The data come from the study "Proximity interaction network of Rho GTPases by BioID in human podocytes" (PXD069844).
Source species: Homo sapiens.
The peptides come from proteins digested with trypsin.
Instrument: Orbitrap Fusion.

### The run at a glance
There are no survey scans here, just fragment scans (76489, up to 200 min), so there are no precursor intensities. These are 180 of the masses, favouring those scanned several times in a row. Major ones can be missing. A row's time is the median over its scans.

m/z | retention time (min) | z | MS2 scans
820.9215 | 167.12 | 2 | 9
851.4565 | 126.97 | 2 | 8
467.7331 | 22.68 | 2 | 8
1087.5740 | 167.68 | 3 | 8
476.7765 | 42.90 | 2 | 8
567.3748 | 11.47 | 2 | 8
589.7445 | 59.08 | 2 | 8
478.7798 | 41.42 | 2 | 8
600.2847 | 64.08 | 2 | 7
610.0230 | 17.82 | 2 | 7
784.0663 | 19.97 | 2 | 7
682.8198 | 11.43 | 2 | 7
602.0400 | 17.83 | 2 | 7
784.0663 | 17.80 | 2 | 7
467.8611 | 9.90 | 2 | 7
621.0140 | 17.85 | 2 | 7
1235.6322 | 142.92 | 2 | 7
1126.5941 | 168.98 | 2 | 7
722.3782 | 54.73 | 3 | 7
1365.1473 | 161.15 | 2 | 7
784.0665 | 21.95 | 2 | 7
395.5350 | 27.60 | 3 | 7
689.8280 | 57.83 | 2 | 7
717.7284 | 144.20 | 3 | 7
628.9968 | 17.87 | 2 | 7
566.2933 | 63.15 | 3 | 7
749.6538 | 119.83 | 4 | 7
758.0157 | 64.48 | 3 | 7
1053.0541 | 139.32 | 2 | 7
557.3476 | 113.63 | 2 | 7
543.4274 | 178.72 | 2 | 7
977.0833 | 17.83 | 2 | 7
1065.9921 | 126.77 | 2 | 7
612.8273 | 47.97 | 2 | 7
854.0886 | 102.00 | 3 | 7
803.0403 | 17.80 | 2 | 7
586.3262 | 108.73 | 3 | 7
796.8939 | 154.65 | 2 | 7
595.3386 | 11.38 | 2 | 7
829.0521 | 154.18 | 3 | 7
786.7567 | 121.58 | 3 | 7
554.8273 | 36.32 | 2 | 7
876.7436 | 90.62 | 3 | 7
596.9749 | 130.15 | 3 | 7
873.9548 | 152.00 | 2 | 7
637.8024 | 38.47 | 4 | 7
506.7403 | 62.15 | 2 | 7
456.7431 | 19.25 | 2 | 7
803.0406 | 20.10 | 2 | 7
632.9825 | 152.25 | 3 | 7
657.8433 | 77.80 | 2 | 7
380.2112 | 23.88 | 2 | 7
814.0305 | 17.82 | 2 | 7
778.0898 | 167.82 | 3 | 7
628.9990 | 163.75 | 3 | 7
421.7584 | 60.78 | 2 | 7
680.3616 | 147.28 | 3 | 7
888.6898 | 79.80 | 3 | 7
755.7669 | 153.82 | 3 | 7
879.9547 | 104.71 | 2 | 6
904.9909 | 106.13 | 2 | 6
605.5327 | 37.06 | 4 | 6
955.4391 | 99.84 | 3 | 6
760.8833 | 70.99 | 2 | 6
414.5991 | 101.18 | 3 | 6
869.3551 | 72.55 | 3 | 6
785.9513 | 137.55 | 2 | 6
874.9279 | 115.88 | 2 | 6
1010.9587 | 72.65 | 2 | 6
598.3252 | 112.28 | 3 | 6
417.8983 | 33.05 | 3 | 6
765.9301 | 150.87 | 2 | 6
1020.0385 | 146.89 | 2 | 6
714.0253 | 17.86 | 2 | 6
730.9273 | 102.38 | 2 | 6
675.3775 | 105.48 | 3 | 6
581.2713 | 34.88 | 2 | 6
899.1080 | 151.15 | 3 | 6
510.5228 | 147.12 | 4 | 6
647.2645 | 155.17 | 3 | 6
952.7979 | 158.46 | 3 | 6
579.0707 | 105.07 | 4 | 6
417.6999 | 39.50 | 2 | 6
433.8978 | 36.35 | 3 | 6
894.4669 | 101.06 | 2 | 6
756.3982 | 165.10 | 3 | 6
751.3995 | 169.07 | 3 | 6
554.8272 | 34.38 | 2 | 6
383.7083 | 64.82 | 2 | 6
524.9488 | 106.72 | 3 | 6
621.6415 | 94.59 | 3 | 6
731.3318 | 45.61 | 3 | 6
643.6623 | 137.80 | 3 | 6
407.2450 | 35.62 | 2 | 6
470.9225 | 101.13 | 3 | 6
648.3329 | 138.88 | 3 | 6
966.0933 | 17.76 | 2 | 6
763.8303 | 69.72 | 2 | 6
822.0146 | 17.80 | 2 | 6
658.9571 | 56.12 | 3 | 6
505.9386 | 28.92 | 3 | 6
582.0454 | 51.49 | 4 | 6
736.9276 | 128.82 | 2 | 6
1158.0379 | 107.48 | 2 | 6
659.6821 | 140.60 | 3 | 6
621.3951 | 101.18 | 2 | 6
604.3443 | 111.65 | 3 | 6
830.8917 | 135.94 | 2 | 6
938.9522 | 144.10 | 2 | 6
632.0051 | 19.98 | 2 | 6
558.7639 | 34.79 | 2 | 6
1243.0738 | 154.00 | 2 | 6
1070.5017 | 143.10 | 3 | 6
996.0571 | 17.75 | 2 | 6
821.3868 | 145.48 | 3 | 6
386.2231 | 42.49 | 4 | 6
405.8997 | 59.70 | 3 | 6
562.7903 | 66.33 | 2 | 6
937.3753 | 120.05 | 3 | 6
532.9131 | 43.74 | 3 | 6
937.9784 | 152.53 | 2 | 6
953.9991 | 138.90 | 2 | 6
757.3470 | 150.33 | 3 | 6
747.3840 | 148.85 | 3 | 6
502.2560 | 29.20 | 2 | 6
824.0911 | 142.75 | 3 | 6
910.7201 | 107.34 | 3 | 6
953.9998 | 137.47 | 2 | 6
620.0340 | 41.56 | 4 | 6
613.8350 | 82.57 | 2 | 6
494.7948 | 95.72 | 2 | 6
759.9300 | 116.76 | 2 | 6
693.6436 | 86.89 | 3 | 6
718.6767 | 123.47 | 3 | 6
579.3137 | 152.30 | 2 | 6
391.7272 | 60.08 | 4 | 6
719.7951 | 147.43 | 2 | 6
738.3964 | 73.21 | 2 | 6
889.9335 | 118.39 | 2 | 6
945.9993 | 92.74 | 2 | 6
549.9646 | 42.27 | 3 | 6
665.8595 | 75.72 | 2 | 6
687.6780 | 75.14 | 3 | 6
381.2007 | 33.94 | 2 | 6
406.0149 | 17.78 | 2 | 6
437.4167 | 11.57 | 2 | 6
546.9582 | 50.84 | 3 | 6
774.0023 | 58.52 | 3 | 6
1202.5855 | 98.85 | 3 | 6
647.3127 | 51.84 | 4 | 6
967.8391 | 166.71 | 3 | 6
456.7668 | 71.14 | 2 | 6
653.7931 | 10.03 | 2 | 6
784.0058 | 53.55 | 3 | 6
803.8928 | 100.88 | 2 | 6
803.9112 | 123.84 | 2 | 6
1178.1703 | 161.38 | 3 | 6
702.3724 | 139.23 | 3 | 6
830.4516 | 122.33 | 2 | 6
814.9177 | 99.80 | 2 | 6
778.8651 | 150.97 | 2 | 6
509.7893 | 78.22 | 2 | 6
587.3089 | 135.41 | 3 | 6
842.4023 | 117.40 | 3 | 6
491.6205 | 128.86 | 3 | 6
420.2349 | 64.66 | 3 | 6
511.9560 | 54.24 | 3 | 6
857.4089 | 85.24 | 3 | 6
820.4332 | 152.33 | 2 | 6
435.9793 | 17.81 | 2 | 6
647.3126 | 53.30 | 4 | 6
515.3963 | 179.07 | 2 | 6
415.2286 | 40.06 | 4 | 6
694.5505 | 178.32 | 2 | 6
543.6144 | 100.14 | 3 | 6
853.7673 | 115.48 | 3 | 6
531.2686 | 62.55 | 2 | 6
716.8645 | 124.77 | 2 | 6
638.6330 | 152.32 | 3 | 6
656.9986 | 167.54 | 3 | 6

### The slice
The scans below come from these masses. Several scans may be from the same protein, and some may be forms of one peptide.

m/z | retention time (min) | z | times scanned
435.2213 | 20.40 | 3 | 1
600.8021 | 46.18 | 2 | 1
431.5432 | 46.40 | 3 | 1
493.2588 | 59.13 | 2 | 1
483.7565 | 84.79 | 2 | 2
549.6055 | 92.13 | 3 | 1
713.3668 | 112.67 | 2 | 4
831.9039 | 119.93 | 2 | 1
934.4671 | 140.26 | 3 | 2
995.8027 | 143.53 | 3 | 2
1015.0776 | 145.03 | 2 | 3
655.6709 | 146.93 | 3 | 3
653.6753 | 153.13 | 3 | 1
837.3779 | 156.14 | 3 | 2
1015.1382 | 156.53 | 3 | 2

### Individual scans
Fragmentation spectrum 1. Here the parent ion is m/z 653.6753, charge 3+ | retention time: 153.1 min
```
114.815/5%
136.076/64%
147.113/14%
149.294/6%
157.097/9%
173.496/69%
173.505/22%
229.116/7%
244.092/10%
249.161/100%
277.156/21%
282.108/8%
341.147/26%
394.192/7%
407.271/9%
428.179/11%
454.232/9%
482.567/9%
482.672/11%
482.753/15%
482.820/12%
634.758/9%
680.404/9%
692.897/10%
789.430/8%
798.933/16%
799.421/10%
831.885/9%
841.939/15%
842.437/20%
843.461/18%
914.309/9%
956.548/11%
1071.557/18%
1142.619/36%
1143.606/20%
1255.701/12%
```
Explained peaks: 147.11 (y1 +K); 407.27 (y3 +FI); 680.40 (y5 +K[Carboxymethyl]S); 843.46 (y6 +Y); 956.55 (y7 +L); 1071.56 (y8 +D); 1142.62 (y9 +A); 1255.70 (y10 +L); 841.94 (y14++); 277.16 (b2 +YI); 789.43 (y13-H2O++); 249.16 (a2); 244.09 (DQ internal); 341.15 (PDQ internal); 428.18 (SPDQ internal); 454.23 (PDQL internal); 136.08 (imm. Y); 842.44 (y14++ 13C)
Interpretation: YISPDQLADLYK[Carboxymethyl]SFIK, probability 0.70; another sequence or form, probability 0.30
Protein: Alpha-enolase (ENO1, P06733), if the peptide is right

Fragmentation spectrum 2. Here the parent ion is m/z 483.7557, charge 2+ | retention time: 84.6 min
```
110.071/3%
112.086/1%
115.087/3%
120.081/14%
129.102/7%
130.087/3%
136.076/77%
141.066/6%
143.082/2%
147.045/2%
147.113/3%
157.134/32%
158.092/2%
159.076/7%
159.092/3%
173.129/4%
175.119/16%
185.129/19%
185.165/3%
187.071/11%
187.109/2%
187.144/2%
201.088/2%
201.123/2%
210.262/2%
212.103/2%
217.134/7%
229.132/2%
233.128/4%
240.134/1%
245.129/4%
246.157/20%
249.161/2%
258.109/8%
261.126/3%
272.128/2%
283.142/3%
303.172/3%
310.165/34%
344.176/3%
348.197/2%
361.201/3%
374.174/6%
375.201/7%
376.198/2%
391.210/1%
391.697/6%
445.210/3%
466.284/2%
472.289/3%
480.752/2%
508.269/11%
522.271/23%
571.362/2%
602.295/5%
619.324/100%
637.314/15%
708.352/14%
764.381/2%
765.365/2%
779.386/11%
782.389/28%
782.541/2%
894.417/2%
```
Explained peaks: 175.12 (y1 +R); 246.16 (y2 +A); 375.20 (y3 +E); 522.27 (y4 +F); 619.32 (y5 +P); 310.17 (y5++); 782.39 (y6 +Y); 391.70 (y6++); 185.13 (b2 +AL); 348.20 (b3 +Y); 158.09 (y1-NH3); 229.13 (y2-NH3); 602.30 (y5-NH3); 764.38 (y6-H2O); 765.37 (y6-NH3); 157.13 (a2); 201.09 (EA internal); 217.13 (PF-CO internal); 233.13 (YP-CO internal); 245.13 (PF internal); 261.13 (YP internal); 374.17 (PFE internal); 445.21 (PFEA internal); 112.09 (imm. R-NH3); 120.08 (imm. F); 136.08 (imm. Y)
Interpretation: ALYPFEAR, probability 0.99
Protein: Intersectin-2 (ITSN2, Q9NZM3)

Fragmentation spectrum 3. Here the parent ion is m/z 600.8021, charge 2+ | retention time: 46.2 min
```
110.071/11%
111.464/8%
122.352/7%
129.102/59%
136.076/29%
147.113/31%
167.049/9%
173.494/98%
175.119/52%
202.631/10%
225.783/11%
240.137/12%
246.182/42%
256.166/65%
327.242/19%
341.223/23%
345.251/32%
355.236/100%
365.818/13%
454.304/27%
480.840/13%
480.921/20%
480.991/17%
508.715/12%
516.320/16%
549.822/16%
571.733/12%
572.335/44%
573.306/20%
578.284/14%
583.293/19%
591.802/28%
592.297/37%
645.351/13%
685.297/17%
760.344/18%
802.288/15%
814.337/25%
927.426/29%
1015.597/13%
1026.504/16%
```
Explained peaks: none made
Interpretation: unknown

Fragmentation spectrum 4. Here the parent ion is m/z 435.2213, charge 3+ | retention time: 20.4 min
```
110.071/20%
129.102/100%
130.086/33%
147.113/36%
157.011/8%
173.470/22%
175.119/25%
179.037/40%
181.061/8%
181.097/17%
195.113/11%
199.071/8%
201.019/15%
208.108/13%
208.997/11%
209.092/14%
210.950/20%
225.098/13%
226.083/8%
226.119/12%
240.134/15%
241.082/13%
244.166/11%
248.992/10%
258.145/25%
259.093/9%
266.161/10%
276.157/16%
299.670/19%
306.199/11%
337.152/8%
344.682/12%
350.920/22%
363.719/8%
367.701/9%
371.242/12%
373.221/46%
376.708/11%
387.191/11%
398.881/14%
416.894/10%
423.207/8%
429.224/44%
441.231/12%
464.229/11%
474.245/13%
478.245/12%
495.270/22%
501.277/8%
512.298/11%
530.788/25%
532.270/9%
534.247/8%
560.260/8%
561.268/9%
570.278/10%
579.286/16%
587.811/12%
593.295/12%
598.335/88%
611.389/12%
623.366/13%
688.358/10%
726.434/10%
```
Explained peaks: 147.11 (y1 +K); 276.16 (y2 +E); 534.25 (y4 +EE); 474.25 (y7++ +RKE); 530.79 (y8++ +L); 587.81 (y9++ +N); 129.10 (y1-H2O); 130.09 (y1-NH3); 258.15 (y2-H2O); 387.19 (y3-H2O); 226.08 (b2-H2O); 495.27 (b4-H2O); 623.37 (b5-H2O); 376.71 (b6-H2O++); 441.23 (b7-H2O++); 570.28 (b9-H2O++); 429.22 (precursor-H2O+++)
Interpretation: ENLRKEEEEK, probability 0.99
Protein: Intersectin-2 (ITSN2, Q9NZM3)

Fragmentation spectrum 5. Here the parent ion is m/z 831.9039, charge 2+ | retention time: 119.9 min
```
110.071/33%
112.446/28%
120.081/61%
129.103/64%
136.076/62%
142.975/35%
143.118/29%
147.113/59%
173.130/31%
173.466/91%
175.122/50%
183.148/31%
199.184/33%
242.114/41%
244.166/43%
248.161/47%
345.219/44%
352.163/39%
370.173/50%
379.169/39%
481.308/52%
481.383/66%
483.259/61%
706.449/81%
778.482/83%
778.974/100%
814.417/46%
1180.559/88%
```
Explained peaks: 147.11 (y1 +K); 379.17 (y3 +AC[Carboxymethyl]); 1180.56 (y11); 242.11 (b2 +[Formyl]-VN); 370.17 (b3 +Q); 483.26 (b4 +I); 129.10 (y1-H2O); 352.16 (b3-H2O)
Interpretation: [Formyl]-VNQIGSVTESLQAC[Carboxymethyl]K, probability 0.40; another sequence or form, probability 0.60
Protein: Alpha-enolase (ENO1, P06733) (or a close relative), if the peptide is right

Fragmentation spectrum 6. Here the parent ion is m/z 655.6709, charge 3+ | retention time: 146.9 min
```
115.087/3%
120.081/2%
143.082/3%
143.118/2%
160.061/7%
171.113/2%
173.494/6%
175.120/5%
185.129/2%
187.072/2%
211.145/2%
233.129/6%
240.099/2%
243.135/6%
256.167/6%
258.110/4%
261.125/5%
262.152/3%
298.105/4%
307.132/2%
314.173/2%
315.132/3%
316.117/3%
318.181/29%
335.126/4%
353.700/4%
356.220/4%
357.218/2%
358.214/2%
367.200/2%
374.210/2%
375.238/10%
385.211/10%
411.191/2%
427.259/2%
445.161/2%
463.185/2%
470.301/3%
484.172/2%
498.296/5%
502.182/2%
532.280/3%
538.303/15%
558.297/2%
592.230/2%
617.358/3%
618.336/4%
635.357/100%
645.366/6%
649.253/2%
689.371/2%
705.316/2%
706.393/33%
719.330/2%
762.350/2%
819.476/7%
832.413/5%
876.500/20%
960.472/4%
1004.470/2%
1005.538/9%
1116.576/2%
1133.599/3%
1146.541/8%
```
Explained peaks: 175.12 (y1 +R); 375.24 (y3 +SI); 706.39 (y6 +PFS); 353.70 (y6++); 187.07 (b2 +EG); 358.21 (y3-NH3); 689.37 (y6-NH3); 120.08 (imm. F)
Interpretation: EGSRFLVFDHAPFSSIR, probability 0.40; another sequence or form, probability 0.60
Protein: Rho guanine nucleotide exchange factor 5 (ARHGEF5, Q12774), if the peptide is right

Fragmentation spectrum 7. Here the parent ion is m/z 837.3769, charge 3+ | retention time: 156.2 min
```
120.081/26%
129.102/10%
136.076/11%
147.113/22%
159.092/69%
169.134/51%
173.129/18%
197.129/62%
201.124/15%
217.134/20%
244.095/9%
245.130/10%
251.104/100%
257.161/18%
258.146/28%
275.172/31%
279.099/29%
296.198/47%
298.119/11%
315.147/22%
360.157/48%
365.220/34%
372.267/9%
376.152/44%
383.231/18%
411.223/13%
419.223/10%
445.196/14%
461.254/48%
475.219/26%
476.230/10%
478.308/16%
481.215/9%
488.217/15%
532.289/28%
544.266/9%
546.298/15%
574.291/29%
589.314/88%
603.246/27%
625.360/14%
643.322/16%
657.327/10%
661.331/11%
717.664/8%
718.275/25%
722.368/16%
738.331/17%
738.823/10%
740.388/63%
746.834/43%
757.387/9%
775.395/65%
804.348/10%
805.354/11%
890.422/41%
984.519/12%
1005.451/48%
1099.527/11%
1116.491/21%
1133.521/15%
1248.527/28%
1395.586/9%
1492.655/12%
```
Explained peaks: 147.11 (y1 +K); 275.17 (y2 +Q); 461.25 (y3 +W); 532.29 (y4 +A); 589.31 (y5 +G); 775.40 (y6 +W); 890.42 (y7 +D); 1005.45 (y8 +D); 1133.52 (y9 +Q); 1248.53 (y10 +D); 1492.66 (y12 +PF); 746.83 (y12++); 804.35 (y13++ +D); 279.10 (b2 +DY); 376.15 (b3 +P); 475.22 (b4 +V); 574.29 (b5 +V); 661.33 (b6 +S); 129.10 (y1-H2O); 257.16 (y2-H2O); 258.15 (y2-NH3); 1116.49 (y9-NH3); 738.33 (y12-NH3++); 643.32 (b6-H2O); 251.10 (a2); 546.30 (a5); 169.13 (PV-CO internal); 173.13 (SI-CO internal); 197.13 (PV internal); 201.12 (SI internal); 217.13 (PF-CO internal); 244.10 (DQ internal); 245.13 (PF internal); 296.20 (PVV internal); 315.15 (WQ internal); 360.16 (DPF internal); 383.23 (PVVS internal); 445.20 (SIED internal); 488.22 (PFDQ internal); 603.25 (PFDQD internal); 625.36 (PVVSIE internal); 718.28 (PFDQDD internal); 120.08 (imm. F); 136.08 (imm. Y); 159.09 (imm. W)
Interpretation: DYPVVSIEDPFDQDDWGAWQK, probability 0.99
Protein: Alpha-enolase (ENO1, P06733)

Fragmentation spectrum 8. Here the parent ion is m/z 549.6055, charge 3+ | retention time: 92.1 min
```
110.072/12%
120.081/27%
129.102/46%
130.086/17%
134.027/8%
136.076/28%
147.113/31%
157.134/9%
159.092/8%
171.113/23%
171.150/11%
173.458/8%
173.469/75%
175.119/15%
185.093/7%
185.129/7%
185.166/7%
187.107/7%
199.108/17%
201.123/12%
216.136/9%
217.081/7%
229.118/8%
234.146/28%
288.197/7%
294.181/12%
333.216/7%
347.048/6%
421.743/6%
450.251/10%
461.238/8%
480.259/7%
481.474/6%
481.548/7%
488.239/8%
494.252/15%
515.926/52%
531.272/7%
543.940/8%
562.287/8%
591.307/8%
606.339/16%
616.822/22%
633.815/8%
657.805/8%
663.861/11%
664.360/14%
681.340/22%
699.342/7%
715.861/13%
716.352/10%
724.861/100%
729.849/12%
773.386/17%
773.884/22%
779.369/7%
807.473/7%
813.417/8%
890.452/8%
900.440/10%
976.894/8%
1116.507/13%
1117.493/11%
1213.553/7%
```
Explained peaks: 147.11 (y1 +K); 234.15 (y2 +S); 333.22 (y3 +V); 591.31 (y5 +EE); 890.45 (y7 +WL); 616.82 (y10++ +ADR); 681.34 (y11++ +E); 724.86 (y12++ +S); 773.39 (y13++ +P); 515.93 (y13+++); 199.11 (b2 +TP); 657.81 (b11++); 129.10 (y1-H2O); 130.09 (y1-NH3); 216.14 (y2-H2O); 715.86 (y12-H2O++); 716.35 (y12-NH3++); 171.11 (a2); 543.94 (precursor-NH3+++); 159.09 (imm. W); 773.88 (y13++ 13C)
Interpretation: TPSEADRWLEEVSK, probability 0.99
Protein: Protein numb homolog (NUMB, P49757)

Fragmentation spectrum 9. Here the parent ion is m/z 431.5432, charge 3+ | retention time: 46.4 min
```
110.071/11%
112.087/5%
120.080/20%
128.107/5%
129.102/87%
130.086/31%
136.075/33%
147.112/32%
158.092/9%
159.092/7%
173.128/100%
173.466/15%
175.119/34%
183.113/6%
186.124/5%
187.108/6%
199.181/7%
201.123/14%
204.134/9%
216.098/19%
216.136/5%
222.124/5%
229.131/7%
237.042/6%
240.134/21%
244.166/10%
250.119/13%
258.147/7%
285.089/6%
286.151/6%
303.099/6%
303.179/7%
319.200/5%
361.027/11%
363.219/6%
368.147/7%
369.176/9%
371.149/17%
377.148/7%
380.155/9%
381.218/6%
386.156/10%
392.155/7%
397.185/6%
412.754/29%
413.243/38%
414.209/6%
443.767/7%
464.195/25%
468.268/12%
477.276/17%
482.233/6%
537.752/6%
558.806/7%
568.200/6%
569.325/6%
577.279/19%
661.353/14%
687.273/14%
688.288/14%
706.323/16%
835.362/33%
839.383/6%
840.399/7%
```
Explained peaks: 175.12 (y1 +R); 303.18 (y2 +Q); 464.20 (y3 +C[Carboxymethyl]); 577.28 (y4 +L); 706.32 (y5 +E); 835.36 (y6 +E); 482.23 (y7++ +K); 201.12 (b2 +SL); 158.09 (y1-NH3); 286.15 (y2-NH3); 537.75 (y8-H2O++); 183.11 (b2-H2O); 173.13 (a2); 112.09 (imm. R-NH3)
Interpretation: SLEKEELC[Carboxymethyl]QR, probability 0.99
Protein: Intersectin-2 (ITSN2, Q9NZM3)

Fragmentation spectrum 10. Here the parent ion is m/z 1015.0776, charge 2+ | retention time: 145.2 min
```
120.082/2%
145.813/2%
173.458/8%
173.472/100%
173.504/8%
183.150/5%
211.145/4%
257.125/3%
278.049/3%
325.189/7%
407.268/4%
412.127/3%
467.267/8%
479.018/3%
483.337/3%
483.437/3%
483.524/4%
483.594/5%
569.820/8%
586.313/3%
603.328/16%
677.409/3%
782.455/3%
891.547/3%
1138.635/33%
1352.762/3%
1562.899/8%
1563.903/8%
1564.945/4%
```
Explained peaks: 603.33 (y5); 1138.64 (y10); 569.82 (y10++); 1352.76 (y12 +TL); 1562.90 (y14 +PL); 257.13 (b3 +AGQ); 467.27 (b5 +PL); 677.41 (b7 +PL); 891.55 (b9 +TL); 407.27 (LVPP internal); 120.08 (imm. F); 1563.90 (y14 13C)
Interpretation: AGQPLPLTLPPELVPPSFR, probability 0.90
Protein: Intersectin-2 (ITSN2, Q9NZM3)

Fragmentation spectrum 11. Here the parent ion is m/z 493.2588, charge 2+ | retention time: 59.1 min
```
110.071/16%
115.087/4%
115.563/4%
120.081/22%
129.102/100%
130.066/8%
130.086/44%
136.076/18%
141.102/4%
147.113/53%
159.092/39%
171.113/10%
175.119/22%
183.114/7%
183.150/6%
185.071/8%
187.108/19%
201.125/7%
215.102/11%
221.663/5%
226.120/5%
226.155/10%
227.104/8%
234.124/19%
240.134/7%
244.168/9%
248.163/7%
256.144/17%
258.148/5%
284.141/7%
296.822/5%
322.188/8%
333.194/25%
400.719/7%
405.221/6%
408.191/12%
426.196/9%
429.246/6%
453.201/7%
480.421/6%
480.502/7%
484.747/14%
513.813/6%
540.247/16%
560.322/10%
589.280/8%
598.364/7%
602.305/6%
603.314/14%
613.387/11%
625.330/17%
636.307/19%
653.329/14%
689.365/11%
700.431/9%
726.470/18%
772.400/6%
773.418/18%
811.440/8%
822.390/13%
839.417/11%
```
Explained peaks: 147.11 (y1 +K); 333.19 (y2 +W); 560.32 (y4 +NL); 689.37 (y5 +E); 426.20 (b4); 540.25 (b5 +N); 653.33 (b6 +L); 839.42 (b7 +W); 129.10 (y1-H2O); 130.09 (y1-NH3); 429.25 (y3-NH3); 400.72 (y6-NH3++); 408.19 (b4-H2O); 636.31 (b6-NH3); 822.39 (b7-NH3); 625.33 (a6); 484.75 (precursor-NH3++); 159.09 (imm. W)
Interpretation: [Gln->pyro-Glu]-QGKENLWK, probability 0.99
Protein: Intersectin-2 (ITSN2, Q9NZM3)

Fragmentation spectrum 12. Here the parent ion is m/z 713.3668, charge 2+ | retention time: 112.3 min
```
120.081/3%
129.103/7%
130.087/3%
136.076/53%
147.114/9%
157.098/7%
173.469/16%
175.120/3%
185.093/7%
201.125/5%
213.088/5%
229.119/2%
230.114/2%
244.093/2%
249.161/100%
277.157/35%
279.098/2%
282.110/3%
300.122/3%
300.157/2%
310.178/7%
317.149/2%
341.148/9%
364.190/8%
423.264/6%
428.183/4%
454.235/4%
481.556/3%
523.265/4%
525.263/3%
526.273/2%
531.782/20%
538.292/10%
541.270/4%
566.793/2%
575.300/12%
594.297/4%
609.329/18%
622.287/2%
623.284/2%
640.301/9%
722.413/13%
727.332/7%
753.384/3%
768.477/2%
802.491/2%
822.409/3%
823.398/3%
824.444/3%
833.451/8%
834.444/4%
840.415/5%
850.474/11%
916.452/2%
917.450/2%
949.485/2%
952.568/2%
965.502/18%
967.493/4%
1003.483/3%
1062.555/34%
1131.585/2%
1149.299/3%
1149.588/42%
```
Explained peaks: 147.11 (y1 +K); 310.18 (y2 +Y); 423.26 (y3 +L); 538.29 (y4 +D); 609.33 (y5 +A); 722.41 (y6 +L); 850.47 (y7 +Q); 965.50 (y8 +D); 1062.56 (y9 +P); 531.78 (y9++); 1149.59 (y10 +S); 575.30 (y10++); 277.16 (b2 +YI); 364.19 (b3 +S); 1003.48 (b9); 129.10 (y1-H2O); 130.09 (y1-NH3); 833.45 (y7-NH3); 523.27 (y9-NH3++); 1131.59 (y10-H2O); 249.16 (a2); 157.10 (SP-CO internal); 185.09 (SP internal); 201.13 (IS internal); 213.09 (PD internal); 229.12 (DL internal); 244.09 (DQ internal); 282.11 (SPD-H2O internal); 300.12 (SPD internal); 300.16 (LAD internal); 341.15 (PDQ internal); 428.18 (SPDQ internal); 454.24 (PDQL internal); 640.30 (PDQLAD internal); 136.08 (imm. Y)
Interpretation: YISPDQLADLYK, probability 0.99
Protein: Alpha-enolase (ENO1, P06733)

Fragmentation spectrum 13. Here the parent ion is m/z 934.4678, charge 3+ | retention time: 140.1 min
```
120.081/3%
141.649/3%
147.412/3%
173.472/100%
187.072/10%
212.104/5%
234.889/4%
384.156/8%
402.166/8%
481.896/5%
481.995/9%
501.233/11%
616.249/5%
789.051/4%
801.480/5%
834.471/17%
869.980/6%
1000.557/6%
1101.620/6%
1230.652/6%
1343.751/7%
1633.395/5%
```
Explained peaks: 801.48 (y7); 1101.62 (y9 +NK[Carboxymethyl]); 1230.65 (y10 +E); 1343.75 (y11 +L); 834.47 (y14++ +PNI); 869.98 (y15++ +A); 1000.56 (y18++ +GGF); 187.07 (b2 +DA); 402.17 (b4 +TN); 501.23 (b5 +V); 384.16 (b4-H2O); 120.08 (imm. F)
Interpretation: DATNVGDEGGFAPNILENK[Carboxymethyl]EGLELLK, probability 0.35; another sequence or form, probability 0.65
Protein: Alpha-enolase (ENO1, P06733), if the peptide is right

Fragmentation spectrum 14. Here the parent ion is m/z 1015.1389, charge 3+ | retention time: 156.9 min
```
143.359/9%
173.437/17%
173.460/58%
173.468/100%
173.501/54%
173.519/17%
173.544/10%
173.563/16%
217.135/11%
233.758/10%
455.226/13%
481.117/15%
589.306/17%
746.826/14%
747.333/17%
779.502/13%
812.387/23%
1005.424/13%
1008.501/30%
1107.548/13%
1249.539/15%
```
Explained peaks: 589.31 (y5); 1005.42 (y8 +DDW); 746.83 (y12++); 812.39 (b6); 455.23 (b7++ +P); 1008.50 (b8 +V); 747.33 (y12++ 13C)
Interpretation: SFIK[Carboxymethyl]DYPVVSIEDPFDQDDWGAWQK, probability 0.35; another sequence or form, probability 0.65
Protein: Alpha-enolase (ENO1, P06733), if the peptide is right

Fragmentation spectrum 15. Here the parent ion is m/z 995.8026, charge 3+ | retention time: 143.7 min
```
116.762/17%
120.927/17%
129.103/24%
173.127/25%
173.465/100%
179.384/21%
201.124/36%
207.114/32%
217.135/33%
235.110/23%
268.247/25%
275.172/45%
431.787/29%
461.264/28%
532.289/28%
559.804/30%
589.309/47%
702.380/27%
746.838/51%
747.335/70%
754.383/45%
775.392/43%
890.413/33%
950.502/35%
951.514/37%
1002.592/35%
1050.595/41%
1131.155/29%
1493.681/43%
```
Against scan 7, this peptide measures about 475.28 Da heavier. The peaks in common include that scan's y2, y4, y5, y6, y7 and y12++. Moved by the same mass: that scan's b2 to 754.38 (b6 here), b4 to 950.50 (b8 here).
Explained peaks: 275.17 (y2 +QK); 532.29 (y4 +AW); 589.31 (y5 +G); 775.39 (y6 +W); 890.41 (y7 +D); 746.84 (y12++); 235.11 (b2 +SF); 754.38 (b6); 950.50 (b8 +PV); 129.10 (y1-H2O); 559.80 (b10-H2O++); 207.11 (a2); 747.34 (y12++ 13C); 951.51 (b8 13C)
Interpretation: SFIKDYPVVSIEDPFDQDDWGAWQK, probability 0.90
Protein: Alpha-enolase (ENO1, P06733)

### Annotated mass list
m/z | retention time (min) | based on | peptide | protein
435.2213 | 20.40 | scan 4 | ENLRKEEEEK | ITSN2
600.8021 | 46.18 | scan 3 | no label | -
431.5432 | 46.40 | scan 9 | SLEKEELC[Carboxymethyl]QR | ITSN2
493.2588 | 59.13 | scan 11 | [Gln->pyro-Glu]-QGKENLWK | ITSN2
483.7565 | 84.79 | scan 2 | ALYPFEAR | ITSN2
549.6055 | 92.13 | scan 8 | TPSEADRWLEEVSK | NUMB
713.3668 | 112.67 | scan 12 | YISPDQLADLYK | ENO1
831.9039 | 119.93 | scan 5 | [Formyl]-VNQIGSVTESLQAC[Carboxymethyl]K (only a guess) | ENO1 (or a close relative), if the peptide is right
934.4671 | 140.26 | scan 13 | DATNVGDEGGFAPNILENK[Carboxymethyl]EGLELLK (only a guess) | ENO1, if the peptide is right
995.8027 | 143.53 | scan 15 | SFIKDYPVVSIEDPFDQDDWGAWQK | ENO1
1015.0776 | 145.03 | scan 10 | AGQPLPLTLPPELVPPSFR | ITSN2
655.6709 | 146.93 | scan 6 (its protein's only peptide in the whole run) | EGSRFLVFDHAPFSSIR (only a guess) | ARHGEF5, if the peptide is right (rests on one peptide)
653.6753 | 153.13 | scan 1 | YISPDQLADLYK[Carboxymethyl]SFIK (uncertain) | ENO1, if the peptide is right
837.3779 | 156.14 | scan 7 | DYPVVSIEDPFDQDDWGAWQK | ENO1
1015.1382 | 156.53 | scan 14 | SFIK[Carboxymethyl]DYPVVSIEDPFDQDDWGAWQK (only a guess) | ENO1, if the peptide is right

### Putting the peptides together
- Scans 2, 4, 9, 10 and 11: 5 peptides of Intersectin-2 (ITSN2, Q9NZM3). These scans cover residues 314-332, 585-594, 698-715 and 764-771 of its 1697 residues.
- Scans 7, 12 and 15: 3 peptides of Alpha-enolase (ENO1, P06733). These scans cover residues 270-306 of its 434 residues. Scans 1, 5, 13 and 14 may belong here too.